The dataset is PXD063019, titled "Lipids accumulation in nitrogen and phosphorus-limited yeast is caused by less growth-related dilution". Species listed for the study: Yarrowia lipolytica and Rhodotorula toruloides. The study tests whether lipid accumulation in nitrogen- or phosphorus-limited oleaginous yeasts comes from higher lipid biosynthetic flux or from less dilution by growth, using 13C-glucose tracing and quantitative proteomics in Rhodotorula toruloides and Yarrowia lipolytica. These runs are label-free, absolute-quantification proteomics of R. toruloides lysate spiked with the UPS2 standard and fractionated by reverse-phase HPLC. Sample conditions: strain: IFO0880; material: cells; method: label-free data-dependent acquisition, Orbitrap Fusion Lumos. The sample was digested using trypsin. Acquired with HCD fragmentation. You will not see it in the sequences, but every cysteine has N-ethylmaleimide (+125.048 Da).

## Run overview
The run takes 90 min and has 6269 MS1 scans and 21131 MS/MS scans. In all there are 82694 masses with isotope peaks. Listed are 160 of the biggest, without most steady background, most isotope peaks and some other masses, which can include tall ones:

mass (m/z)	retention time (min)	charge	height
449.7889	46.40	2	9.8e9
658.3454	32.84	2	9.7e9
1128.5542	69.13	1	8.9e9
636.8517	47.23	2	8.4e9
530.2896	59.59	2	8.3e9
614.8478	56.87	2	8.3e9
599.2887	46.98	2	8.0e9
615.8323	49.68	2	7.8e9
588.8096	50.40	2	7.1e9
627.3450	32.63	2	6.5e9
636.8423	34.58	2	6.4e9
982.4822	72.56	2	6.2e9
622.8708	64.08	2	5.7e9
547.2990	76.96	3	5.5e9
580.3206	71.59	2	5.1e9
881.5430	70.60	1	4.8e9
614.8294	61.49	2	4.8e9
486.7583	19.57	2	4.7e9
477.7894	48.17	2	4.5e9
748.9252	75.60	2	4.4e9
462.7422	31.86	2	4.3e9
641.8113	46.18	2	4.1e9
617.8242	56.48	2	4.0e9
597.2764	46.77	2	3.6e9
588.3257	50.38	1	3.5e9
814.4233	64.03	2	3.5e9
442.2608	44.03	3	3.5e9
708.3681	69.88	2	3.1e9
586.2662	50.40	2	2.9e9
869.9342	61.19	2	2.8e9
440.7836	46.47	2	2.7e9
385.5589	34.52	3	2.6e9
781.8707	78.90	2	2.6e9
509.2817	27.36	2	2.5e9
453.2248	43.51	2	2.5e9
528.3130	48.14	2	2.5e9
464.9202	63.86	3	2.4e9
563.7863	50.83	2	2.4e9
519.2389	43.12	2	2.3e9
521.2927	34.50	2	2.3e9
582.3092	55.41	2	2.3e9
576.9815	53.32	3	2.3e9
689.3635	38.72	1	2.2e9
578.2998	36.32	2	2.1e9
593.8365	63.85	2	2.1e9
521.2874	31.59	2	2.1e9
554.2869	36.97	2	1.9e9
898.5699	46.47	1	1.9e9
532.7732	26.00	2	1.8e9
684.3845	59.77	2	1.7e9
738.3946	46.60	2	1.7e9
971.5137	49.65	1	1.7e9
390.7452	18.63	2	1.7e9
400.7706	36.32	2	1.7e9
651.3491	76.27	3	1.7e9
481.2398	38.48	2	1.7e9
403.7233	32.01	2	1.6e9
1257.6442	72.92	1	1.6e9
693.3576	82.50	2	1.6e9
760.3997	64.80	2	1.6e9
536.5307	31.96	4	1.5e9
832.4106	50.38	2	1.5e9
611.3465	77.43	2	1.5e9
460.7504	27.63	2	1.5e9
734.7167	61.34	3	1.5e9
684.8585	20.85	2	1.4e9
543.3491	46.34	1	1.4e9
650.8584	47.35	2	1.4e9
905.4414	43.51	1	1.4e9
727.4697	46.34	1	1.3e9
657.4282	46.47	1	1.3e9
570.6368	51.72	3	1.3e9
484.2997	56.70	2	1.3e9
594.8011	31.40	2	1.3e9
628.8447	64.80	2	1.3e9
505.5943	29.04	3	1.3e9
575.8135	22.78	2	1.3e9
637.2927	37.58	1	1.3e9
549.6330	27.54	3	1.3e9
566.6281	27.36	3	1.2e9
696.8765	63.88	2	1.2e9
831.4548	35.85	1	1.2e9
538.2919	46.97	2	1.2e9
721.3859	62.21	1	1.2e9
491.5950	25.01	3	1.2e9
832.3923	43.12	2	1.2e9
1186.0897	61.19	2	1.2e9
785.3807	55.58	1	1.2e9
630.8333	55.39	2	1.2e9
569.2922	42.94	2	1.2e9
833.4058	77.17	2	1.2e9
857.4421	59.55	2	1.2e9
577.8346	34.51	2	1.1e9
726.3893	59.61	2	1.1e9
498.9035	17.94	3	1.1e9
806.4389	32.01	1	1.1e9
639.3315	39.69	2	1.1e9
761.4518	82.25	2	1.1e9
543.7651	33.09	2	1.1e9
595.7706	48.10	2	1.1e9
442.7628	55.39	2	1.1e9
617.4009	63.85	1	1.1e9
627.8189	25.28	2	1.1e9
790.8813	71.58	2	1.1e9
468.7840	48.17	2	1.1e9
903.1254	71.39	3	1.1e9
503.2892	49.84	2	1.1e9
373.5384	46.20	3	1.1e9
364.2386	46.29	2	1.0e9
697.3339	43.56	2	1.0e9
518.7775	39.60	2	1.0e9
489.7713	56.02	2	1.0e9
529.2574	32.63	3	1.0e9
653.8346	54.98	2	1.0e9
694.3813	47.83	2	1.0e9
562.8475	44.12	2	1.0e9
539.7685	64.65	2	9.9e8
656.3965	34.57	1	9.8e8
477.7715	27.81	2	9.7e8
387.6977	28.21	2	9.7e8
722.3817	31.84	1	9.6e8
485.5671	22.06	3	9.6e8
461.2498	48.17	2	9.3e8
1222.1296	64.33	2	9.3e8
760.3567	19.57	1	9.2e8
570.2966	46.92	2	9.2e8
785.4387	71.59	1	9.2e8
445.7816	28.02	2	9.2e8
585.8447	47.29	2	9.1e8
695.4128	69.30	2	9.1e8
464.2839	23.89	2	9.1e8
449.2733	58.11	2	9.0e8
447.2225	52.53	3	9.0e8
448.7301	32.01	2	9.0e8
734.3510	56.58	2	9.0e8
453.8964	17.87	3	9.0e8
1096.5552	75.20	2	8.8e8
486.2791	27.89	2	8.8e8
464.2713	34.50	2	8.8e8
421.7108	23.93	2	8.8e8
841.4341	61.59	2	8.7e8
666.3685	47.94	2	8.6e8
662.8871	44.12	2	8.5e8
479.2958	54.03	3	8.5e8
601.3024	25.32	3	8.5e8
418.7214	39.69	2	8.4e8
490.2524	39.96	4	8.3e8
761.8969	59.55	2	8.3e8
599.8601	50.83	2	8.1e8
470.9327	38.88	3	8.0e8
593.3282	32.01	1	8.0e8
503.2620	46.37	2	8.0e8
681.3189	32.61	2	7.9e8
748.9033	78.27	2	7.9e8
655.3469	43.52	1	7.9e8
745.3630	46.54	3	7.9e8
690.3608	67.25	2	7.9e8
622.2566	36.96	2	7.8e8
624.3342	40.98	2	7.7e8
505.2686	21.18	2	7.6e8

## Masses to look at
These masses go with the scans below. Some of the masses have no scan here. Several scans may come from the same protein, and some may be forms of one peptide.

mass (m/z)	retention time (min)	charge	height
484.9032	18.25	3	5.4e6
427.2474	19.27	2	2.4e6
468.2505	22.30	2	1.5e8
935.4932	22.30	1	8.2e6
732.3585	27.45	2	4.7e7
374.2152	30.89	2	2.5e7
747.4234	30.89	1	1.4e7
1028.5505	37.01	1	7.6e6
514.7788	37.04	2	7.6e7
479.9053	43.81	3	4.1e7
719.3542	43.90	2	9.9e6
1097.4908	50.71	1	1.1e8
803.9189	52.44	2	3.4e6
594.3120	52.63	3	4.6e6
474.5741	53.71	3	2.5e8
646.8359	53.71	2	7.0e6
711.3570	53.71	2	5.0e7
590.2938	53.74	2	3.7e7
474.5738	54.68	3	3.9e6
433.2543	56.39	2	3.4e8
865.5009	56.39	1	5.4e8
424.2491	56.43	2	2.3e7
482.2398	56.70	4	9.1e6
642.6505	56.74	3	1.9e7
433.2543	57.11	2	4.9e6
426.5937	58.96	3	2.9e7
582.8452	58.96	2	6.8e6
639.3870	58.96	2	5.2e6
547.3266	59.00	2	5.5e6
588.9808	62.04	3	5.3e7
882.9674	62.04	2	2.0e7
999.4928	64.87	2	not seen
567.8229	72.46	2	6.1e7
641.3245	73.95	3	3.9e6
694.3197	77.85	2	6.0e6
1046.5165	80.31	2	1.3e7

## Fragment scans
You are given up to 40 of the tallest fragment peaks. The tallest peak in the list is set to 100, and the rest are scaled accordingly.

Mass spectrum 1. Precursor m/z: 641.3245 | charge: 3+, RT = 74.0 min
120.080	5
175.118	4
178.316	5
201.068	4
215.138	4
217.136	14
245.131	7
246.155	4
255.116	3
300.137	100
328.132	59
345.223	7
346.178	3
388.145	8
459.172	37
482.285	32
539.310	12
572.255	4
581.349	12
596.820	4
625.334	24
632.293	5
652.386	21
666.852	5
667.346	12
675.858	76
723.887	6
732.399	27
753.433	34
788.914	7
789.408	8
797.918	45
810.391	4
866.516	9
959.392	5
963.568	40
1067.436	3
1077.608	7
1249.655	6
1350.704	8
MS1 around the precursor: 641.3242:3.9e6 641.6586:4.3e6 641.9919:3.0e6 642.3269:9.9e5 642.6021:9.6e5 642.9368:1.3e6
Peptide matches:
1. CVMITGDNPLTAVHVAR (99%)
Fragment annotation:
mz,ion
300.14,a(2)
675.86,y(13)++
328.13,b(2)
797.92,y(15)++
963.57,y(9)
459.17,b(3)
753.43,y(7)
482.29,y(4)
732.40,y(14)++
625.33,y(12)++
652.39,y(6)
217.14,MI-CO internal
539.31,y(10)++
581.35,y(5)
667.35,y(13)-NH3++
866.52,y(8)
388.15,TGDN internal
789.41,y(15)-NH3++
1350.70,y(13)
1077.61,y(10)
345.22,y(3)
788.91,y(15)-H2O++
245.13,MI internal
1249.66,y(12)
723.89,y(14)-NH3++
959.39,b(8)
666.85,y(13)-H2O++
201.07,a(1)
572.26,b(4)
246.16,y(2)
596.82,y(11)++
215.14,IT internal
175.12,y(1)
346.18,MIT internal

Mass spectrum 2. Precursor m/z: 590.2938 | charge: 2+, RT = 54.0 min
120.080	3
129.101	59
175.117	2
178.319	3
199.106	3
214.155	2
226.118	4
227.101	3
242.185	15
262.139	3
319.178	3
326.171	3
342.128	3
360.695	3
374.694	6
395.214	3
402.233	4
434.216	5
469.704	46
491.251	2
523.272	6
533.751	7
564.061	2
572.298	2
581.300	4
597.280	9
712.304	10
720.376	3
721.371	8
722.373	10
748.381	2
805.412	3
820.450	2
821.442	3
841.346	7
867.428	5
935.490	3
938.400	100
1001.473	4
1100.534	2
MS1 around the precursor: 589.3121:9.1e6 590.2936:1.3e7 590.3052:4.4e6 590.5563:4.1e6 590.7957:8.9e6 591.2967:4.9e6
Peptide matches:
1. LKPEDFGMSR (99%)
Fragment annotation:
mz,ion
938.40,y(8)
469.70,y(8)++
242.19,b(2)
712.30,y(6)
597.28,y(5)
533.75,y(9)++
841.35,y(7)
342.13,PED internal
227.10,PE internal
199.11,PE-CO internal
120.08,F immonium
175.12,y(1)

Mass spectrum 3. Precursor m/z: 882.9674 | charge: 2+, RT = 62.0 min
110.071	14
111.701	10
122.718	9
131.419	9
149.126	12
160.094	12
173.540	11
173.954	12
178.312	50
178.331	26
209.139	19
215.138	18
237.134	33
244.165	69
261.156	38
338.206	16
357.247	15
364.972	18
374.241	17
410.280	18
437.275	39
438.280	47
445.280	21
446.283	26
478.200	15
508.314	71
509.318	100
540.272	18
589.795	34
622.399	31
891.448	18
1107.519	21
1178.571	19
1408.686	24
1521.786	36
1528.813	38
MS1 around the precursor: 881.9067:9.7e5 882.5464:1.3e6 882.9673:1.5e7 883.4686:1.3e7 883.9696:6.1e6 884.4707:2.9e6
Peptide matches:
1. HVDDLATAQQVMVLPK (90%)
Fragment annotation:
mz,ion
244.17,y(2)
1528.81,y(14)
1521.79,b(14)
589.80,b(11)++
237.13,b(2)
1408.69,b(13)
1178.57,b(11)
209.14,a(2)
357.25,y(3)
110.07,H immonium

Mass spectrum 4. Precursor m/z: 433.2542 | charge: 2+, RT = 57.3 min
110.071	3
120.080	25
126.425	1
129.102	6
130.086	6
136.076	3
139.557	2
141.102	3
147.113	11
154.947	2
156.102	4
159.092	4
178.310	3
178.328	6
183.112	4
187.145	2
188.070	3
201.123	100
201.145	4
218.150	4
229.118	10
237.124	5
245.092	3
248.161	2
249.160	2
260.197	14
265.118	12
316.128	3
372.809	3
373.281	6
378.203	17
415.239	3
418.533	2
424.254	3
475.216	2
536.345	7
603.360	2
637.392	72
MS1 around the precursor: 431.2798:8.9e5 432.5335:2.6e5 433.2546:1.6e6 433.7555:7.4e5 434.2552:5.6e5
Peptide matches:
1. DITYIIK (95%)
Fragment annotation:
mz,ion
201.12,a(2)
637.39,y(5)
378.20,ITY internal
260.20,y(2)
265.12,TY internal
147.11,y(1)
229.12,b(2)
536.35,y(4)
130.09,y(1)-NH3
373.28,y(3)
129.10,y(1)-H2O
237.12,TY-CO internal
136.08,Y immonium
424.25,parent-H2O++
475.22,b(4)-H2O

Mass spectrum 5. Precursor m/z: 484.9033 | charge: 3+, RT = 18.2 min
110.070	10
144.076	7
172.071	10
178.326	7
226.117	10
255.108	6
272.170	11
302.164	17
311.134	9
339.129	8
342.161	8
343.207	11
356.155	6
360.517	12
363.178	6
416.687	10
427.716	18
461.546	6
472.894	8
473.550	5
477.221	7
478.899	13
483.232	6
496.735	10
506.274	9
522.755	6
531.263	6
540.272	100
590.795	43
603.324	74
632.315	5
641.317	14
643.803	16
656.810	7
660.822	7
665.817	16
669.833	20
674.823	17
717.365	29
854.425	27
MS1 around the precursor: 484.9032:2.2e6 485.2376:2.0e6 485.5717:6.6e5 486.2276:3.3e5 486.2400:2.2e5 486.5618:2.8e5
Peptide matches:
1. NGTTPQHNPYAPR (99%)
Fragment annotation:
mz,ion
540.27,y(9)++
603.32,y(5)
590.80,y(10)++
717.37,y(6)
854.43,y(7)
669.83,y(12)++
427.72,y(7)++
302.16,y(5)++
641.32,y(11)++
478.90,parent-H2O+++
272.17,y(2)
343.21,y(3)
416.69,b(8)-H2O++
226.12,PQ internal
110.07,H immonium
172.07,b(2)
506.27,y(4)
660.82,y(12)-H2O++
477.22,PQHN internal
144.08,a(2)
363.18,PQH internal
255.11,b(3)-H2O
356.16,b(4)-H2O
483.23,y(8)-NH3++
632.32,y(11)-H2O++

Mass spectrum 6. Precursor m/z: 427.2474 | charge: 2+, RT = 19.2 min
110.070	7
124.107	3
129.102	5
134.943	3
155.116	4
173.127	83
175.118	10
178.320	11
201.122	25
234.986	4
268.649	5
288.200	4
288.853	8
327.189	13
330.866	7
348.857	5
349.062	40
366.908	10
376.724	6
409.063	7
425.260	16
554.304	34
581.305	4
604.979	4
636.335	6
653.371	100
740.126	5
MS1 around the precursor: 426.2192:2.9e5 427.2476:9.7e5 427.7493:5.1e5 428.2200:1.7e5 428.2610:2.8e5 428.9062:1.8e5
Peptide matches:
1. TVVEHIR (95%)
Fragment annotation:
mz,ion
653.37,y(5)
173.13,a(2)
554.30,y(4)
201.12,b(2)
425.26,y(3)
327.19,y(5)++
175.12,y(1)
110.07,H immonium
376.72,y(6)++
268.65,y(4)-H2O++
288.20,y(2)

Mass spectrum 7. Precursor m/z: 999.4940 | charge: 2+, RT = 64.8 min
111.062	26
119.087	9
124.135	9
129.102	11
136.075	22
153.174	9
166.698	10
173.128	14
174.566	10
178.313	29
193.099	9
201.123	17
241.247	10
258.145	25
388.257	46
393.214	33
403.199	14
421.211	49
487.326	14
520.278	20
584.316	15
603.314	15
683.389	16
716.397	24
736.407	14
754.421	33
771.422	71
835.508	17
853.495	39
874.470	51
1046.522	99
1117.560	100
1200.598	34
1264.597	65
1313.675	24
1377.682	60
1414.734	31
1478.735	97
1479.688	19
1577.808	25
Peptide matches:
1. SLGYVTLM[Oxidation]AGDGTNDVGALK (99%)
Fragment annotation:
mz,ion
1117.56,y(12)
1046.52,y(11)
1478.74,y(15)
1264.60,y(13)
1377.68,y(14)
874.47,y(9)
421.21,b(4)
388.26,y(4)
1200.60,y(13)-CH4SO
393.21,a(4)
1414.73,y(15)-CH4SO
1577.81,y(16)
258.15,b(3)
1313.68,y(14)-CH4SO
716.40,y(7)
136.08,Y immonium
520.28,b(5)
201.12,b(2)
603.31,b(6)-H2O
173.13,a(2)
403.20,b(4)-H2O
487.33,y(5)
129.10,y(1)-H2O

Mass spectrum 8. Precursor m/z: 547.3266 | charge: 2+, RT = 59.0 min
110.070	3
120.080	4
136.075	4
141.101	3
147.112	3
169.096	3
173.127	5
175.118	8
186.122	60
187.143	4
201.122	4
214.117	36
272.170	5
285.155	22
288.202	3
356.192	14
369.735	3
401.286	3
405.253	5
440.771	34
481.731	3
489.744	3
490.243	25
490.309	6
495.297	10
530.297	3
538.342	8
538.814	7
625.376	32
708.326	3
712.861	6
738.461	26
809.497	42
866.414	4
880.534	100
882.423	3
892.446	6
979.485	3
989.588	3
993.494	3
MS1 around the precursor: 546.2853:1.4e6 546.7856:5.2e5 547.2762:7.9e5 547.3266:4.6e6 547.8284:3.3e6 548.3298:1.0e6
Peptide matches:
1. NVAAISHIIR (99%)
Fragment annotation:
mz,ion
880.53,y(8)
186.12,a(2)
809.50,y(7)
214.12,b(2)
440.77,y(8)++
625.38,y(5)
738.46,y(6)
285.16,b(3)
356.19,b(4)
538.34,y(4)
175.12,y(1)
538.81,parent-NH3++
490.31,y(9)++
405.25,y(7)++
173.13,IS-CO internal
201.12,IS internal
288.20,y(2)
369.74,y(6)++
110.07,H immonium
401.29,y(3)

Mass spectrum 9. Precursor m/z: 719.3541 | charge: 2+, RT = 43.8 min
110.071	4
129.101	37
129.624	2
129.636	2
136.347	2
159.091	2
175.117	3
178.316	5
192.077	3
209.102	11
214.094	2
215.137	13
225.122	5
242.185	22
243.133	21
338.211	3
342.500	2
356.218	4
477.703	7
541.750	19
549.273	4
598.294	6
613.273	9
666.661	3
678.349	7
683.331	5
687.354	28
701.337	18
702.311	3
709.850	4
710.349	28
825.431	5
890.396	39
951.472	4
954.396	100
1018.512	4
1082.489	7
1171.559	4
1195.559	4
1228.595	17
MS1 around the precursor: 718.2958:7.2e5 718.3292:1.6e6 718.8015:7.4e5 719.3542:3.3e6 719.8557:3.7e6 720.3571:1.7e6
Peptide matches:
1. EILKPEDFGM[Oxidation]SR (85%)
Fragment annotation:
mz,ion
954.40,y(8)
890.40,y(8)-CH4SO
710.35,parent-H2O++
687.35,parent-CH4SO++
242.19,LK internal
243.13,b(2)
541.75,y(9)++
215.14,a(2)
613.27,y(5)
1082.49,y(9)
477.70,y(8)++
598.29,y(10)++
225.12,b(2)-H2O
825.43,b(7)
356.22,b(3)
549.27,y(5)-CH4SO
1195.56,y(10)
175.12,y(1)
338.21,b(3)-H2O

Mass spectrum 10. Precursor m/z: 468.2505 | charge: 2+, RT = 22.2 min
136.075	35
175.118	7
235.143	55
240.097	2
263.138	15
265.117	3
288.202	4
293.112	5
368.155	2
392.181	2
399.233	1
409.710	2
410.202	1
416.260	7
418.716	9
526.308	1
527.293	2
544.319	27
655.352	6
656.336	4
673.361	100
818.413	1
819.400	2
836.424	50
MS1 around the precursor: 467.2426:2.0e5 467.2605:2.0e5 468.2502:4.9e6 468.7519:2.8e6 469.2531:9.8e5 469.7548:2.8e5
Peptide matches:
1. VYEQQLR (99%)
Fragment annotation:
mz,ion
673.36,y(5)
235.14,a(2)
836.42,y(6)
136.08,Y immonium
544.32,y(4)
263.14,b(2)
418.72,y(6)++
416.26,y(3)
175.12,y(1)
655.35,y(5)-H2O
293.11,YE internal
288.20,y(2)
656.34,y(5)-NH3
265.12,YE-CO internal
527.29,y(4)-NH3
392.18,b(3)
819.40,y(6)-NH3
409.71,y(6)-H2O++
410.20,y(6)-NH3++
399.23,y(3)-NH3
526.31,y(4)-H2O
818.41,y(6)-H2O

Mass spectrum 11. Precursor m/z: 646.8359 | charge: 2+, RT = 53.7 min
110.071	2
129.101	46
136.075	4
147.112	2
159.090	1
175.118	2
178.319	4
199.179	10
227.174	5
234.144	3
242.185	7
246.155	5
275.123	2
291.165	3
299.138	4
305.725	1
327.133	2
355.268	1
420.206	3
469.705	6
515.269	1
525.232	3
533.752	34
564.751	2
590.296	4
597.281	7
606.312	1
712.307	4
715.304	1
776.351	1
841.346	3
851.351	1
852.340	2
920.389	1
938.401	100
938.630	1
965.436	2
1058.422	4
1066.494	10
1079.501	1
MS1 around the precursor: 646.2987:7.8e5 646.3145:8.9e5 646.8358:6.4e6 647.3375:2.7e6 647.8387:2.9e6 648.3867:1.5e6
Against scan 2, the neutral mass is about 113.08 Da heavier. Recurring here: that scan's y(1), y(5), y(6), y(7), y(8), y(8)++ and y(9)++. Moved by the same mass: scan 2's b(2) to 355.27 (b(3) here).
Peptide matches:
1. ILKPEDFGMSR (99%)
Fragment annotation:
mz,ion
938.40,y(8)
533.75,y(9)++
199.18,a(2)
1066.49,y(9)
597.28,y(5)
242.19,LK internal
469.71,y(8)++
227.17,b(2)
712.31,y(6)
590.30,y(10)++
841.35,y(7)
525.23,y(9)-NH3++
175.12,y(1)
920.39,y(8)-H2O
355.27,b(3)

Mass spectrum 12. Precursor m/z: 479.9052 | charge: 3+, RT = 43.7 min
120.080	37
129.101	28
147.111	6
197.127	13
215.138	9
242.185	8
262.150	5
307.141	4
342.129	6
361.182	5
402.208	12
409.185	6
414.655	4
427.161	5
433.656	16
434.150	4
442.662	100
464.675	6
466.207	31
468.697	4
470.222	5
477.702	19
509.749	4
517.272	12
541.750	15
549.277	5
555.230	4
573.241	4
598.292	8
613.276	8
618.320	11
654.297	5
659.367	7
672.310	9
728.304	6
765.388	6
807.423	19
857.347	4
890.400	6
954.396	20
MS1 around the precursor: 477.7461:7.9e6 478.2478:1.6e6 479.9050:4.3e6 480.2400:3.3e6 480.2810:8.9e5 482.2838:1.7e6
The same neutral mass as scan 9, in a different charge state and at about the same time. The peaks in common include scan 9's y(5), y(8), y(8)++, y(9)++ and y(10)++.
Peptide matches:
1. EILKPEDFGM[Oxidation]SR (99%)
Fragment annotation:
mz,ion
120.08,F immonium
466.21,y(4)
954.40,y(8)
477.70,y(8)++
807.42,b(7)-H2O
541.75,y(9)++
402.21,y(4)-CH4SO
215.14,a(2)
598.29,y(10)++
242.19,LK internal
613.28,y(5)
409.19,y(3)
342.13,PED internal
890.40,y(8)-CH4SO
728.30,y(6)
549.28,y(5)-CH4SO
470.22,KPED internal
262.15,y(2)
509.75,y(9)-CH4SO++
468.70,y(8)-H2O++
857.35,y(7)
307.14,y(5)++

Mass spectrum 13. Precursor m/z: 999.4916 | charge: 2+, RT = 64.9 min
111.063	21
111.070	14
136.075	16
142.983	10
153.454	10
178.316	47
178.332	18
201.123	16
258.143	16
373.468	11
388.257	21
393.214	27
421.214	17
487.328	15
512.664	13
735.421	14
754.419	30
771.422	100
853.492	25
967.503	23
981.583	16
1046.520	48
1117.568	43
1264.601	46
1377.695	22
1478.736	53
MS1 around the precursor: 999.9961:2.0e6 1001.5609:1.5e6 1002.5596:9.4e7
Same precursor as scan 7 and at about the same time. The peaks in common include that scan's b(4), y(4), y(5), y(11), y(12), y(13), y(14) and y(15).
Peptide matches:
1. SLGYVTLM[Oxidation]AGDGTNDVGALK (99%)
Fragment annotation:
mz,ion
1478.74,y(15)
1046.52,y(11)
1264.60,y(13)
1117.57,y(12)
393.21,a(4)
967.50,parent-CH4SO++
1377.70,y(14)
388.26,y(4)
421.21,b(4)
136.08,Y immonium
201.12,b(2)
258.14,b(3)
487.33,y(5)

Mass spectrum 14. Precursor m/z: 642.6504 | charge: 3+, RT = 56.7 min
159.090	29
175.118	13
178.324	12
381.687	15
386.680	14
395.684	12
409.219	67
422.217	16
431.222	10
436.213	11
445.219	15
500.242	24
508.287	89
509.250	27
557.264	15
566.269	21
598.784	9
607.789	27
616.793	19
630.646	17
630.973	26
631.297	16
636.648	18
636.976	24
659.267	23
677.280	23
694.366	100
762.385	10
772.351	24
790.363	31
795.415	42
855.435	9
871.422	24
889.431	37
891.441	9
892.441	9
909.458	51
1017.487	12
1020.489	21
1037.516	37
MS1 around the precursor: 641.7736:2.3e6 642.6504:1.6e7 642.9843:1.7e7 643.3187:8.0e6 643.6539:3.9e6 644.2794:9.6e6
Peptide matches:
1. ESWHHLVQNTWVYAR (99%)
Fragment annotation:
mz,ion
694.37,y(5)
508.29,y(4)
409.22,y(3)
909.46,y(7)
795.42,y(6)
1037.52,y(8)
889.43,b(7)
790.36,b(6)
159.09,W immonium
509.25,b(8)++
607.79,b(10)-H2O++
500.24,b(8)-H2O++
636.98,parent-NH3+++
772.35,b(6)-H2O
871.42,b(7)-H2O
677.28,b(5)
659.27,b(5)-H2O
1020.49,y(8)-NH3
566.27,b(9)++
616.79,b(10)++
636.65,parent-H2O+++
557.26,b(9)-H2O++
445.22,b(7)++
386.68,b(6)-H2O++
175.12,y(1)
395.68,b(6)++
1017.49,b(8)
436.21,b(7)-H2O++
892.44,y(7)-H2O 13C
891.44,y(7)-H2O
855.44,y(13)++

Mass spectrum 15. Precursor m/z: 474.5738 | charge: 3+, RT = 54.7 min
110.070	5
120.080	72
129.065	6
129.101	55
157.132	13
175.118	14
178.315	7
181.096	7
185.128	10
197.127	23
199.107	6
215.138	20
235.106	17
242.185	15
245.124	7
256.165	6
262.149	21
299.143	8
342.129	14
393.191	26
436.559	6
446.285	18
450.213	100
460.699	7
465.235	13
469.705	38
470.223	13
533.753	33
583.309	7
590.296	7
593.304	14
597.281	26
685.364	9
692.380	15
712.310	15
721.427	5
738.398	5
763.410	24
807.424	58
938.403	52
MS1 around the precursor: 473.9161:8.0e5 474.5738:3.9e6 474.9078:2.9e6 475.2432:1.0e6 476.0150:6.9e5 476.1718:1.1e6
Relative to scan 9, this peptide measures about 15.99 Da lighter. Recurring here: that scan's y(1). Shifted by that mass, divided by the ion's charge: scan 9's y(5) to 597.28, y(8) to 938.40, y(8)++ to 469.71, y(9)++ to 533.75, y(10)++ to 590.30.
Peptide matches:
1. EILKPEDFGMSR (99%)
Fragment annotation:
mz,ion
450.21,y(4)
120.08,F immonium
807.42,b(7)-H2O
938.40,y(8)
469.71,y(8)++
533.75,y(9)++
597.28,y(5)
393.19,y(3)
262.15,y(2)
215.14,a(2)
712.31,y(6)
242.19,LK internal
175.12,y(1)
342.13,PED internal
470.22,KPED internal
299.14,y(5)++
245.12,y(2)-NH3
460.70,y(8)-H2O++
590.30,y(10)++

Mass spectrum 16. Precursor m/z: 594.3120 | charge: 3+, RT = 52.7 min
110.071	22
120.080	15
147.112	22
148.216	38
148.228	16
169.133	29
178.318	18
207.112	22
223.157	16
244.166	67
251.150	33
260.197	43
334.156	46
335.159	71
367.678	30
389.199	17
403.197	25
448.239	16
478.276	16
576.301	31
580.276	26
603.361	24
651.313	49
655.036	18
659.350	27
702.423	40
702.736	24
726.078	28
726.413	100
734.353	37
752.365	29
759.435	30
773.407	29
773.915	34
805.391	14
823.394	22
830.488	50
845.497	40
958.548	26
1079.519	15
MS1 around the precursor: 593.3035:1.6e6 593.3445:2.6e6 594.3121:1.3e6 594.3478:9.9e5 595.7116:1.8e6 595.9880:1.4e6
Peptide matches:
1. HVDDLATAQQVM[Oxidation]VLPK (99%)
Fragment annotation:
mz,ion
244.17,y(2)
830.49,y(7)
651.31,b(6)
334.16,b(3)-H2O
702.42,y(6)
734.35,b(7)-H2O
367.68,b(7)-H2O++
752.37,b(7)
958.55,y(8)
580.28,b(5)
403.20,b(8)-H2O++
603.36,y(5)
147.11,y(1)
110.07,H immonium
823.39,b(8)
1079.52,b(10)
805.39,b(8)-H2O

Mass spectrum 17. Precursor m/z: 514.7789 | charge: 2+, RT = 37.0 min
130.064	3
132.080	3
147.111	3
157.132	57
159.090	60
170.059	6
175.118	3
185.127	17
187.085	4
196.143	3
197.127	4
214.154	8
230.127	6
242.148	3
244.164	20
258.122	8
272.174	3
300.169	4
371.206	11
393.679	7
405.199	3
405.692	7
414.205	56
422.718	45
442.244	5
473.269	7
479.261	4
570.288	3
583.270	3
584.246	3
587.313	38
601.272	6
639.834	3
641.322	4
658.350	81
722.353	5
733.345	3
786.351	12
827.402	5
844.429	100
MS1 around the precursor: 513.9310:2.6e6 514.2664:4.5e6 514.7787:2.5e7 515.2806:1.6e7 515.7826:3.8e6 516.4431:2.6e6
Peptide matches:
1. ALWANTQPK (99%)
Fragment annotation:
mz,ion
844.43,y(7)
658.35,y(6)
159.09,W immonium
157.13,a(2)
414.21,y(7)-NH3++
422.72,y(7)++
587.31,y(5)
244.16,y(2)
185.13,b(2)
371.21,b(3)
258.12,WA internal
473.27,y(4)
230.13,WA-CO internal
827.40,y(7)-NH3
442.24,b(4)
479.26,y(8)++
641.32,y(6)-NH3
300.17,LW internal
570.29,y(5)-NH3
147.11,y(1)
272.17,LW-CO internal

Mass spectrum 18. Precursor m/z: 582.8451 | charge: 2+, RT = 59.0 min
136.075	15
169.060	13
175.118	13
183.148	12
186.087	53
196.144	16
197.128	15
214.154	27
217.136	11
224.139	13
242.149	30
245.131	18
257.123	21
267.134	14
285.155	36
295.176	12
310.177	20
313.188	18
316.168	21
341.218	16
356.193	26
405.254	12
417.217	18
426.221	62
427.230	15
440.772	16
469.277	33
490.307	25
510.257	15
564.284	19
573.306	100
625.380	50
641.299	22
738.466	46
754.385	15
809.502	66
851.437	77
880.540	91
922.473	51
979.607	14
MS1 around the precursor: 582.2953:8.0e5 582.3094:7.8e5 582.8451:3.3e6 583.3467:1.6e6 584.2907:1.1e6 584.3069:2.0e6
Compared with scan 8, this peptide measures about 71.04 Da heavier. The two peak together, so the shorter may have broken off the longer in the ion source. The peaks in common include that scan's y(1), y(5), y(6), y(7), y(7)++, y(8), y(8)++ and y(9)++. Moved by the same mass: scan 8's b(2) to 285.16 (b(3) here), b(3) to 356.19 (b(4) here), b(4) to 427.23 (b(5) here).
Peptide matches:
1. ANVAAISHIIR (99%)
Fragment annotation:
mz,ion
880.54,y(8)
809.50,y(7)
186.09,b(2)
625.38,y(5)
738.47,y(6)
285.16,b(3)
242.15,VAA internal
356.19,b(4)
490.31,y(9)++
313.19,y(5)++
440.77,y(8)++
427.23,b(5)
979.61,y(9)
175.12,y(1)
169.06,b(2)-NH3
405.25,y(7)++

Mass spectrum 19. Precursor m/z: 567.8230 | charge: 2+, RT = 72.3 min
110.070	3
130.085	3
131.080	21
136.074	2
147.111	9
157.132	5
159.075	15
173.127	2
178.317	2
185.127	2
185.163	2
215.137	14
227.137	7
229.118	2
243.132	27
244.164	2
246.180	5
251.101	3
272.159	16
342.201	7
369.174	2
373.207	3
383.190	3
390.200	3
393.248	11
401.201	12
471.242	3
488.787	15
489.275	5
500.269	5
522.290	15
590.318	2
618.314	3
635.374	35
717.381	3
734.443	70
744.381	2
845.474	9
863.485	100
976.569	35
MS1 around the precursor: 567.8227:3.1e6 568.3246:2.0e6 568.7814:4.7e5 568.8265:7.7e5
Peptide matches:
1. SAIEVIEFVK (99%)
Fragment annotation:
mz,ion
863.49,y(7)
734.44,y(6)
635.37,y(5)
976.57,y(8)
243.13,IE internal
131.08,a(2)
272.16,b(3)
522.29,y(4)
159.08,b(2)
488.79,y(8)++
215.14,IE-CO internal
401.20,b(4)
393.25,y(3)
845.47,y(7)-H2O
147.11,y(1)
342.20,IEV internal
500.27,b(5)
157.13,AI-CO internal
246.18,y(2)
373.21,a(4)
130.09,y(1)-NH3
383.19,b(4)-H2O
390.20,IEF internal
471.24,EVIE internal
185.13,AI internal
244.16,a(3)
229.12,EV internal

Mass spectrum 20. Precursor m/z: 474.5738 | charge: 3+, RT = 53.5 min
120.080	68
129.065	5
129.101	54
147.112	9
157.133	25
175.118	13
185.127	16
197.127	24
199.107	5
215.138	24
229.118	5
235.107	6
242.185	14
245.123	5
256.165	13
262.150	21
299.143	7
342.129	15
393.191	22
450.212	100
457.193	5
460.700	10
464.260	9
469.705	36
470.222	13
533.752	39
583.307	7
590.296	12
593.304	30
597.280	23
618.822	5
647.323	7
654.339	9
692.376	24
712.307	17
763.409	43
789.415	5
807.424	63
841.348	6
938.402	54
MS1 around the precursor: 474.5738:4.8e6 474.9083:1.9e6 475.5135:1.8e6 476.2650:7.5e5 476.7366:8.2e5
Same precursor as scan 15. Shared peaks include that scan's y(4), y(5), y(5)++, y(6), y(8), y(8)++, y(9)++ and y(10)++.
Peptide matches:
1. EILKPEDFGMSR (99%)
Fragment annotation:
mz,ion
450.21,y(4)
120.08,F immonium
807.42,b(7)-H2O
938.40,y(8)
533.75,y(9)++
469.71,y(8)++
215.14,a(2)
597.28,y(5)
393.19,y(3)
262.15,y(2)
712.31,y(6)
342.13,PED internal
242.19,LK internal
175.12,y(1)
470.22,KPED internal
590.30,y(10)++
460.70,y(8)-H2O++
299.14,y(5)++
841.35,y(7)
245.12,y(2)-NH3

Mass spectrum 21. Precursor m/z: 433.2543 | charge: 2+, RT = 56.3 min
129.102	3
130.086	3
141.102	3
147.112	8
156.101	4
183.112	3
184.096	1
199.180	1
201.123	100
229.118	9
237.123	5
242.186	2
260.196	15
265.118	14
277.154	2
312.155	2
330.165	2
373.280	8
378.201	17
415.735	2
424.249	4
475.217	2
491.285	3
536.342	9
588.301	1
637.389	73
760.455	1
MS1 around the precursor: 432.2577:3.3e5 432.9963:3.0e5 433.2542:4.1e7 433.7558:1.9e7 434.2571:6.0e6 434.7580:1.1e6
The same precursor as scan 4. Recurring here: scan 4's b(2), y(1), y(2), y(3), y(4) and y(5).
Peptide matches:
1. DITYIIK (99%)
Fragment annotation:
mz,ion
201.12,a(2)
637.39,y(5)
378.20,ITY internal
260.20,y(2)
265.12,TY internal
536.34,y(4)
229.12,b(2)
147.11,y(1)
373.28,y(3)
237.12,TY-CO internal
424.25,parent-H2O++
129.10,y(1)-H2O
130.09,y(1)-NH3
491.29,ITYI internal
475.22,b(4)-H2O
277.15,YI internal
242.19,y(2)-H2O
330.17,b(3)
312.16,b(3)-H2O
588.30,b(5)-H2O

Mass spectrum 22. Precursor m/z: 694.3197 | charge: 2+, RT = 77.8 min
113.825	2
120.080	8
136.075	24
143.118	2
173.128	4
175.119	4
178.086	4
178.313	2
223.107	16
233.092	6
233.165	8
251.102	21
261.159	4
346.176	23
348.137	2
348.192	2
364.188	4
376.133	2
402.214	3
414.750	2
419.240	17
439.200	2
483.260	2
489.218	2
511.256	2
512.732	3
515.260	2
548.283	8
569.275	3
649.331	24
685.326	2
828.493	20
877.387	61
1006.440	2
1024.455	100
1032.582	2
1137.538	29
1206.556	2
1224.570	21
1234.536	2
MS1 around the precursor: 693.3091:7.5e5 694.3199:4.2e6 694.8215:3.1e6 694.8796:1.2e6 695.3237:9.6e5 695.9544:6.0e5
Peptide matches:
1. YSIFCTEPFR (99%)
Fragment annotation:
mz,ion
1024.46,y(7)
877.39,y(6)
1137.54,y(8)
649.33,y(5)
136.08,Y immonium
346.18,b(3)-H2O
1224.57,y(9)
251.10,b(2)
419.24,y(3)
223.11,a(2)
548.28,y(4)
120.08,F immonium
233.17,IF-CO internal
233.09,b(2)-H2O
261.16,IF internal
364.19,b(3)
175.12,y(1)
569.28,y(8)++
402.21,y(3)-NH3
512.73,y(7)++
483.26,a(4)
348.14,FC-CO internal
489.22,IFC internal
1206.56,y(9)-H2O
376.13,FC internal
511.26,b(4)
439.20,y(6)++
348.19,SIF internal
1006.44,y(7)-H2O

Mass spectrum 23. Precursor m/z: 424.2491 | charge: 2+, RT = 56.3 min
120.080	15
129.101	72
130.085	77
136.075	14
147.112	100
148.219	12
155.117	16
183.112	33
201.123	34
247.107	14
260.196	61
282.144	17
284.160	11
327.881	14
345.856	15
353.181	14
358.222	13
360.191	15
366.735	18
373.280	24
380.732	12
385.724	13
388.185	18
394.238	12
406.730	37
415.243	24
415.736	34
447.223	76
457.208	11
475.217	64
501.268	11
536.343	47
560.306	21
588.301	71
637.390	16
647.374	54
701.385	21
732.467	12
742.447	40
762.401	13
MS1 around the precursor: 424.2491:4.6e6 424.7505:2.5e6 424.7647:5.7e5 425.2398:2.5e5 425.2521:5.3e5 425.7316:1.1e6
Against scan 4, this peptide measures about 18.01 Da lighter. Recurring here: scan 4's y(1), y(2), y(3), y(4) and y(5).
Peptide matches:
1. D[Dehydrated]ITYIIK (70%)
2. DIT[Dehydrated]YIIK (10%)
Same sequence; the site is what is uncertain.
Fragment annotation for the leading candidate:
mz,ion
147.11,y(1)
130.09,y(1)-NH3
447.22,a(4)
129.10,y(1)-H2O
588.30,b(5)
475.22,b(4)
260.20,y(2)
536.34,y(4)
415.74,parent-NH3++
183.11,a(2)
415.24,parent-H2O++
373.28,y(3)
701.39,b(6)
560.31,a(5)
366.74,y(6)-H2O++
637.39,y(5)
136.08,Y immonium
732.47,y(6)-H2O
457.21,b(4)-H2O
284.16,a(3)

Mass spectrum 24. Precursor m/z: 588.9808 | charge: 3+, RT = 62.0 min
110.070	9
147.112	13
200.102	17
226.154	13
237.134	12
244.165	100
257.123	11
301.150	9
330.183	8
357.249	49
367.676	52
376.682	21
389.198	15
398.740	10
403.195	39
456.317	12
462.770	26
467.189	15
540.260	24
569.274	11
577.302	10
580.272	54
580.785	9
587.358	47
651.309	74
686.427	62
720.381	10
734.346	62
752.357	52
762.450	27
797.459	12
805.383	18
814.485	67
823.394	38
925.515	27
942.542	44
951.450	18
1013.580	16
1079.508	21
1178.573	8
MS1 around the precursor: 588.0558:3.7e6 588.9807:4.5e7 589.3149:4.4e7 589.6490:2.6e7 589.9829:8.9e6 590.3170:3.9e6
The same neutral mass as scan 3, at another charge and at about the same time. The peaks in common include scan 3's b(2), b(11), y(2) and y(3).
Peptide matches:
1. HVDDLATAQQVMVLPK (99%)
Fragment annotation:
mz,ion
244.17,y(2)
651.31,b(6)
814.49,y(7)
734.35,b(7)-H2O
686.43,y(6)
580.27,b(5)
752.36,b(7)
367.68,b(7)-H2O++
357.25,y(3)
587.36,y(5)
942.54,y(8)
403.20,b(8)-H2O++
823.39,b(8)
925.52,y(8)-NH3
540.26,b(10)++
376.68,b(7)++
1079.51,b(10)
805.38,b(8)-H2O
951.45,b(9)
200.10,AQ internal
1013.58,y(9)
467.19,b(4)
147.11,y(1)
226.15,y(2)-H2O
456.32,y(4)
237.13,b(2)
797.46,y(7)-NH3
257.12,QQ internal
301.15,TAQ internal
580.79,b(11)-H2O++
110.07,H immonium
330.18,VMV internal
1178.57,b(11)

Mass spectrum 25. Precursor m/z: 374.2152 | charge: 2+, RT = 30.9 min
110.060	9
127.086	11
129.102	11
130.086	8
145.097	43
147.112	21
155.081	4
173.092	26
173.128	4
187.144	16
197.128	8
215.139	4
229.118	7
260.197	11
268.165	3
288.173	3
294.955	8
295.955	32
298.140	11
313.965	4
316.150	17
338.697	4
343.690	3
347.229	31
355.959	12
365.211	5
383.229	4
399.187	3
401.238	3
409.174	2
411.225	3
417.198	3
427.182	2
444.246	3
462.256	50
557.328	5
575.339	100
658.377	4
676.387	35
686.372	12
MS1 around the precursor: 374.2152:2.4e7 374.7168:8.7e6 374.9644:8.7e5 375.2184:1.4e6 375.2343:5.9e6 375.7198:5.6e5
Peptide matches:
1. ATLDSLK (95%)
Fragment annotation:
mz,ion
575.34,y(5)
462.26,y(4)
145.10,a(2)
676.39,y(6)
347.23,y(3)
173.09,b(2)
147.11,y(1)
316.15,LDS internal
187.14,TL-CO internal
298.14,LDS-H2O internal
260.20,y(2)
129.10,y(1)-H2O
197.13,TL-H2O internal
130.09,y(1)-NH3
229.12,LD internal
365.21,parent-H2O++
557.33,y(5)-H2O
215.14,TL internal
155.08,b(2)-H2O
658.38,y(6)-H2O
338.70,y(6)++
444.25,y(4)-H2O
268.17,b(3)-H2O
417.20,TLDS internal
288.17,y(5)++

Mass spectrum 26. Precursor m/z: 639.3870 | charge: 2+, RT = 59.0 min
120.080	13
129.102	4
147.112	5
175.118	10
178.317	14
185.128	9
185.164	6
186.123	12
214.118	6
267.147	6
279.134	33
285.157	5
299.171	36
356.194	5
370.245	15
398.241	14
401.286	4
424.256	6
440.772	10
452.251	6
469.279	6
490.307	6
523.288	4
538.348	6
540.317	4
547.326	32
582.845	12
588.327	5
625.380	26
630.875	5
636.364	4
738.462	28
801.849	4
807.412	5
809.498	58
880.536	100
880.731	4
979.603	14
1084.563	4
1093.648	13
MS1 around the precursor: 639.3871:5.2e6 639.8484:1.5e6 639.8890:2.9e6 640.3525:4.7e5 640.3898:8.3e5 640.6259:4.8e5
Relative to scan 18, this peptide measures about 113.08 Da heavier. The two peak together, so the shorter may have broken off the longer in the ion source. Shared peaks include that scan's y(1), y(5), y(6), y(7), y(8), y(8)++, y(9) and y(9)++. Moved by the same mass: that scan's b(2) to 299.17 (b(3) here), b(3) to 398.24 (b(4) here), b(4) to 469.28 (b(5) here), b(5) to 540.32 (b(6) here).
Peptide matches:
1. LANVAAISHIIR (99%)
Fragment annotation:
mz,ion
880.54,y(8)
809.50,y(7)
299.17,b(3)
547.33,y(10)++
738.46,y(6)
625.38,y(5)
370.25,a(4)
979.60,y(9)
398.24,b(4)
1093.65,y(10)
186.12,NV-CO internal
582.85,y(11)++
175.12,y(1)
440.77,y(8)++
185.13,b(2)
452.25,b(5)-NH3
490.31,y(9)++
214.12,NV internal
538.35,y(4)
469.28,b(5)
356.19,ANVA internal
285.16,ANV internal
630.88,parent-NH3++
540.32,b(6)
636.36,b(7)-NH3
523.29,b(6)-NH3
401.29,y(3)

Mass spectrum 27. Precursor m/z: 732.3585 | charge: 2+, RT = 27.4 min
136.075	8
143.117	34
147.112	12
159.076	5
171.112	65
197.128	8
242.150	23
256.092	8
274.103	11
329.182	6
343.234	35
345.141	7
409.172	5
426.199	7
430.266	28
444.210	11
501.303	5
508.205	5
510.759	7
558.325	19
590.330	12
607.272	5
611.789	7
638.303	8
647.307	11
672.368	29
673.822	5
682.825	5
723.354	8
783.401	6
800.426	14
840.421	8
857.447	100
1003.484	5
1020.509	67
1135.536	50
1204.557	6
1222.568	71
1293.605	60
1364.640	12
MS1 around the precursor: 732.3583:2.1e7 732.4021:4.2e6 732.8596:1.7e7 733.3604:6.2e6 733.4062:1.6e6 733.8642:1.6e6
Peptide matches:
1. VAASDYGQNGASPVK (99%)
Fragment annotation:
mz,ion
857.45,y(9)
1222.57,y(12)
1020.51,y(10)
171.11,b(2)
1293.61,y(13)
1135.54,y(11)
343.23,y(3)
143.12,a(2)
672.37,y(7)
430.27,y(4)
242.15,b(3)
558.33,y(6)
800.43,y(8)
147.11,y(1)
1364.64,y(14)
274.10,ASD internal
444.21,b(5)
647.31,y(13)++
638.30,y(13)-H2O++
197.13,PV internal
840.42,y(9)-NH3
136.08,Y immonium
723.35,parent-H2O++
256.09,ASD-H2O internal
345.14,AASD internal
426.20,b(5)-H2O
510.76,y(10)++
611.79,y(12)++
783.40,y(8)-NH3
329.18,b(4)
1204.56,y(12)-H2O
673.82,y(14)-H2O++
501.30,y(5)
682.83,y(14)++
159.08,AS internal
607.27,b(6)
1003.48,y(10)-NH3

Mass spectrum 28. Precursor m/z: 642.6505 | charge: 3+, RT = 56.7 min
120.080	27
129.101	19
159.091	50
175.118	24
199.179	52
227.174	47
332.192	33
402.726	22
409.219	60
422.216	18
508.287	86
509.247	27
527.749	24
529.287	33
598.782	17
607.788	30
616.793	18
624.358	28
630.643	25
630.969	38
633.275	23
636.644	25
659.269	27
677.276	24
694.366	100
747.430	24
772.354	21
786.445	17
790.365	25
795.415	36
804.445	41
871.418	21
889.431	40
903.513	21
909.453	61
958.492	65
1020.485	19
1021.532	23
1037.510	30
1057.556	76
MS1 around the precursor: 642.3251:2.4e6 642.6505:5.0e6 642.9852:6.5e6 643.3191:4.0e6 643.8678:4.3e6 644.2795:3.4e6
The same precursor as scan 14 and at about the same time. The peaks in common include scan 14's b(10)++, y(1), y(3), y(4), y(5), y(6), y(7) and y(8).
Peptide matches:
1. ESWHHLVQNTWVYAR (99%)
Fragment annotation:
mz,ion
694.37,y(5)
508.29,y(4)
909.45,y(7)
409.22,y(3)
159.09,W immonium
889.43,b(7)
795.42,y(6)
607.79,b(10)-H2O++
1037.51,y(8)
659.27,b(5)-H2O
509.25,b(8)++
636.64,parent-H2O+++
790.37,b(6)
175.12,y(1)
677.28,b(5)
871.42,b(7)-H2O
772.35,b(6)-H2O
1020.49,y(8)-NH3
616.79,b(10)++

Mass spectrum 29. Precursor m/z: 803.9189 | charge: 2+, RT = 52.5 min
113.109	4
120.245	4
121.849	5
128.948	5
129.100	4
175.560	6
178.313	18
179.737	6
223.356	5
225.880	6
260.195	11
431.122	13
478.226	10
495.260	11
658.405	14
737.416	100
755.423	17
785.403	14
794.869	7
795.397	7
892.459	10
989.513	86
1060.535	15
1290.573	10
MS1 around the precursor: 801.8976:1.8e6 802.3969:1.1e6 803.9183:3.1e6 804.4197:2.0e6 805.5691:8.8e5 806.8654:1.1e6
Peptide matches:
1. ASLQFAPPPAGPNSPR (90%)
Fragment annotation:
mz,ion
989.51,y(10)
1060.54,y(11)
495.26,y(10)++
892.46,y(9)
795.40,y(8)

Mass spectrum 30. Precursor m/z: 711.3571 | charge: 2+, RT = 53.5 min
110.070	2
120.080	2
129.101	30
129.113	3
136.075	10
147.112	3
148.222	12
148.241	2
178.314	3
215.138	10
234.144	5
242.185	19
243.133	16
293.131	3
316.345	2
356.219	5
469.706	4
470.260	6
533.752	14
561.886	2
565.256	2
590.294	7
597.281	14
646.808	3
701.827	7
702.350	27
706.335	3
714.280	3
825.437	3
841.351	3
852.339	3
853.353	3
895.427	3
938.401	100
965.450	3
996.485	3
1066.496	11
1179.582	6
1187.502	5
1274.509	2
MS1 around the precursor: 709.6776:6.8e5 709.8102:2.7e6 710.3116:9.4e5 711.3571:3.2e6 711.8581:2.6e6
Same neutral mass as scan 15, in a different charge state. Shared peaks include scan 15's y(5), y(8), y(8)++, y(9)++ and y(10)++.
Peptide matches:
1. EILKPEDFGMSR (90%)
Fragment annotation:
mz,ion
938.40,y(8)
702.35,parent-H2O++
242.19,LK internal
243.13,b(2)
597.28,y(5)
533.75,y(9)++
1066.50,y(9)
215.14,a(2)
590.29,y(10)++
1179.58,y(10)
356.22,b(3)
469.71,y(8)++
825.44,b(7)
129.11,R immonium
841.35,y(7)
120.08,F immonium

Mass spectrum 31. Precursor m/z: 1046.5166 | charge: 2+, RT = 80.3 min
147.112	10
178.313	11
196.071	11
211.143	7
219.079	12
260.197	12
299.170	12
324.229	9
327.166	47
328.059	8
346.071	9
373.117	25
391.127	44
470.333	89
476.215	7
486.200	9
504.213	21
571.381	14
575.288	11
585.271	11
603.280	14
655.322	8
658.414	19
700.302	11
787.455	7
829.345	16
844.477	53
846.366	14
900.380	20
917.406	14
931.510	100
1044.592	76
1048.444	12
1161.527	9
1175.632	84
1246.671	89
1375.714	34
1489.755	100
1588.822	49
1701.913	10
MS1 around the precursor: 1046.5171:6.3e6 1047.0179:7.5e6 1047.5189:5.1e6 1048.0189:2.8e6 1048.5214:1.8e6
Peptide matches:
1. GSCIVN[Deamidated]EAM[Oxidation]LSGESTPLLK picked at isotope +1 (65%)
2. GSCIVNEAM[Oxidation]LSGESTPLLK picked at isotope +2 (20%)
The extra dalton could be deamidation or an isotope peak.
Fragment annotation for the leading candidate:
mz,ion
931.51,y(9)
470.33,y(4)
1044.59,y(10)
844.48,y(8)
373.12,b(3)
900.38,b(8)
658.41,y(6)
829.35,b(7)
571.38,y(5)
219.08,AM[Oxidation] internal
260.20,y(2)
585.27,b(5)
700.30,b(6)
147.11,y(1)
324.23,PLL internal
486.20,b(4)
211.14,PL internal
787.46,y(7)

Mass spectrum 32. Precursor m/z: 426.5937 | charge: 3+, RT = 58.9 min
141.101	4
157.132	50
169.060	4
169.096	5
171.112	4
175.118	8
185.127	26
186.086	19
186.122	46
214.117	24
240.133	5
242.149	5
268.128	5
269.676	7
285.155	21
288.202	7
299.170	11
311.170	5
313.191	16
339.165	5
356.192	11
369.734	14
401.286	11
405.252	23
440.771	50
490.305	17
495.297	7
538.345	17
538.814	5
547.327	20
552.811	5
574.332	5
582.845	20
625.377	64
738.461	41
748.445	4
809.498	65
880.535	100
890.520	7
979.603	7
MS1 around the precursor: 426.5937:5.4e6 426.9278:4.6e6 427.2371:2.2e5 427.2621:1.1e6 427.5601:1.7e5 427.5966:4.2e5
Same neutral mass as scan 26, in a different charge state and at about the same time. Recurring here: scan 26's y(6), y(7), y(8), y(8)++, y(9), y(9)++, y(10)++ and y(11)++.
Peptide matches:
1. LANVAAISHIIR (99%)
Fragment annotation:
mz,ion
880.54,y(8)
809.50,y(7)
625.38,y(5)
157.13,a(2)
440.77,y(8)++
186.12,NV-CO internal
738.46,y(6)
185.13,b(2)
214.12,NV internal
405.25,y(7)++
285.16,ANV internal
582.85,y(11)++
547.33,y(10)++
186.09,AN internal
538.35,y(4)
490.31,y(9)++
313.19,y(5)++
369.73,y(6)++
299.17,b(3)
356.19,ANVA internal
401.29,y(3)
175.12,y(1)
979.60,y(9)
269.68,y(4)++
288.20,y(2)
538.81,y(10)-NH3++
574.33,y(11)-NH3++
242.15,VAA internal
171.11,VA internal

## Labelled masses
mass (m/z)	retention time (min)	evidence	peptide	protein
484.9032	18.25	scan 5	NGTTPQHNPYAPR	homocitrate synthase (A0A2T0A909)
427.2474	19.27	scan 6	TVVEHIR	P-loop containing nucleoside triphosphate hydrolase protein (A0A2S9ZWE1)
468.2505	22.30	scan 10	VYEQQLR	BY PROTMAP: gi|342320632|gb|EGU12571.1| Endoplasmic reticulum Ca-transporting P-type ATPase [Rhodotorula glutinis ATCC 204091] (A0A0K3C6G6)
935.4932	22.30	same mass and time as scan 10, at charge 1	VYEQQLR	BY PROTMAP: gi|342320632|gb|EGU12571.1| Endoplasmic reticulum Ca-transporting P-type ATPase [Rhodotorula glutinis ATCC 204091] (A0A0K3C6G6)
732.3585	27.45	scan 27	VAASDYGQNGASPVK	P-loop containing nucleoside triphosphate hydrolase protein (A0A2S9ZWE1)
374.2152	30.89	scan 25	ATLDSLK	BY PROTMAP: gi|342320632|gb|EGU12571.1| Endoplasmic reticulum Ca-transporting P-type ATPase [Rhodotorula glutinis ATCC 204091] (A0A0K3C6G6)
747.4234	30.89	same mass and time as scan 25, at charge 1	ATLDSLK	BY PROTMAP: gi|342320632|gb|EGU12571.1| Endoplasmic reticulum Ca-transporting P-type ATPase [Rhodotorula glutinis ATCC 204091] (A0A0K3C6G6)
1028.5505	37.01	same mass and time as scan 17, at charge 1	ALWANTQPK	BY PROTMAP: gi|342320632|gb|EGU12571.1| Endoplasmic reticulum Ca-transporting P-type ATPase [Rhodotorula glutinis ATCC 204091] (A0A0K3C6G6)
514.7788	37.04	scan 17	ALWANTQPK	BY PROTMAP: gi|342320632|gb|EGU12571.1| Endoplasmic reticulum Ca-transporting P-type ATPase [Rhodotorula glutinis ATCC 204091] (A0A0K3C6G6)
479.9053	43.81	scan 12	EILKPEDFGM[Oxidation]SR	homocitrate synthase (A0A2T0A909)
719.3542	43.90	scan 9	EILKPEDFGM[Oxidation]SR	homocitrate synthase (A0A2T0A909)
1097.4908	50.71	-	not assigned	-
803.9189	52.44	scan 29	ASLQFAPPPAGPNSPR	P-loop containing nucleoside triphosphate hydrolase protein (A0A2S9ZWE1)
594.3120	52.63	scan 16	HVDDLATAQQVM[Oxidation]VLPK	BY PROTMAP: gi|342320632|gb|EGU12571.1| Endoplasmic reticulum Ca-transporting P-type ATPase [Rhodotorula glutinis ATCC 204091] (A0A0K3C6G6)
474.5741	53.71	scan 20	EILKPEDFGMSR	homocitrate synthase (A0A2T0A909)
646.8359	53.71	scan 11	ILKPEDFGMSR	homocitrate synthase (A0A2T0A909)
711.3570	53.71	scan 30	EILKPEDFGMSR	homocitrate synthase (A0A2T0A909)
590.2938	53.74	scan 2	LKPEDFGMSR	homocitrate synthase (A0A2T0A909)
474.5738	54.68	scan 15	EILKPEDFGMSR	homocitrate synthase (A0A2T0A909)
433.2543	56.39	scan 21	DITYIIK	homocitrate synthase (A0A2T0A909)
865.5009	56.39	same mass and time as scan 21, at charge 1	DITYIIK	homocitrate synthase (A0A2T0A909)
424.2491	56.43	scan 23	D[Dehydrated]ITYIIK (uncertain)	homocitrate synthase (A0A2T0A909), if the peptide is right
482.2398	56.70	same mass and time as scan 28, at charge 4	ESWHHLVQNTWVYAR	BY PROTMAP: gi|342320632|gb|EGU12571.1| Endoplasmic reticulum Ca-transporting P-type ATPase [Rhodotorula glutinis ATCC 204091] (A0A0K3C6G6)
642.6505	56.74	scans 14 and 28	ESWHHLVQNTWVYAR	BY PROTMAP: gi|342320632|gb|EGU12571.1| Endoplasmic reticulum Ca-transporting P-type ATPase [Rhodotorula glutinis ATCC 204091] (A0A0K3C6G6)
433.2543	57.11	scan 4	DITYIIK	homocitrate synthase (A0A2T0A909)
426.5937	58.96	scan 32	LANVAAISHIIR	BY PROTMAP: gi|342320632|gb|EGU12571.1| Endoplasmic reticulum Ca-transporting P-type ATPase [Rhodotorula glutinis ATCC 204091] (A0A0K3C6G6)
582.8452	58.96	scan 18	ANVAAISHIIR	BY PROTMAP: gi|342320632|gb|EGU12571.1| Endoplasmic reticulum Ca-transporting P-type ATPase [Rhodotorula glutinis ATCC 204091] (A0A0K3C6G6)
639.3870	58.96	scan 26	LANVAAISHIIR	BY PROTMAP: gi|342320632|gb|EGU12571.1| Endoplasmic reticulum Ca-transporting P-type ATPase [Rhodotorula glutinis ATCC 204091] (A0A0K3C6G6)
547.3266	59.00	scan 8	NVAAISHIIR	BY PROTMAP: gi|342320632|gb|EGU12571.1| Endoplasmic reticulum Ca-transporting P-type ATPase [Rhodotorula glutinis ATCC 204091] (A0A0K3C6G6)
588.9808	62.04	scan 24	HVDDLATAQQVMVLPK	BY PROTMAP: gi|342320632|gb|EGU12571.1| Endoplasmic reticulum Ca-transporting P-type ATPase [Rhodotorula glutinis ATCC 204091] (A0A0K3C6G6)
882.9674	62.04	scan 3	HVDDLATAQQVMVLPK	BY PROTMAP: gi|342320632|gb|EGU12571.1| Endoplasmic reticulum Ca-transporting P-type ATPase [Rhodotorula glutinis ATCC 204091] (A0A0K3C6G6)
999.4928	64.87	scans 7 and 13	SLGYVTLM[Oxidation]AGDGTNDVGALK	BY PROTMAP: gi|342320632|gb|EGU12571.1| Endoplasmic reticulum Ca-transporting P-type ATPase [Rhodotorula glutinis ATCC 204091] (A0A0K3C6G6)
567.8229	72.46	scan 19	SAIEVIEFVK	homocitrate synthase (A0A2T0A909)
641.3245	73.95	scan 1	CVMITGDNPLTAVHVAR	BY PROTMAP: gi|342320632|gb|EGU12571.1| Endoplasmic reticulum Ca-transporting P-type ATPase [Rhodotorula glutinis ATCC 204091] (A0A0K3C6G6)
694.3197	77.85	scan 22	YSIFCTEPFR	BY PROTMAP: gi|342320632|gb|EGU12571.1| Endoplasmic reticulum Ca-transporting P-type ATPase [Rhodotorula glutinis ATCC 204091] (A0A0K3C6G6)
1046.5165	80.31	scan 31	GSCIVN[Deamidated]EAM[Oxidation]LSGESTPLLK picked at isotope +1 (uncertain)	BY PROTMAP: gi|342320632|gb|EGU12571.1| Endoplasmic reticulum Ca-transporting P-type ATPase [Rhodotorula glutinis ATCC 204091] (A0A0K3C6G6)

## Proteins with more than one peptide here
- Scans 1, 3, 7, 8, 10, 13, 14, 16, 17, 18, 22, 24, 25, 26, 28, 31 and 32: 12 peptides of BY PROTMAP: gi|342320632|gb|EGU12571.1| Endoplasmic reticulum Ca-transporting P-type ATPase [Rhodotorula glutinis ATCC 204091] (FGENESH: predicted gene_1.103, A0A0K3C6G6). These scans cover residues 161-176, 373-391, 539-548, 622-628, 776-792, 860-874, 889-908, 939-945, 1027-1038 and 1255-1263 of its 1978 residues.
- Scans 2, 4, 5, 9, 11, 12, 15, 19, 20, 21 and 30: 6 peptides of homocitrate synthase (AAT19DRAFT_14856, A0A2T0A909). These scans cover residues 44-56, 172-188 and 365-376 of its 479 residues. Scan 23 may belong here too.
- Scans 6, 27 and 29: 3 peptides of P-loop containing nucleoside triphosphate hydrolase protein (AAT19DRAFT_11721, A0A2S9ZWE1). These scans cover residues 1395-1401, 1545-1559 and 1618-1633 of its 1638 residues.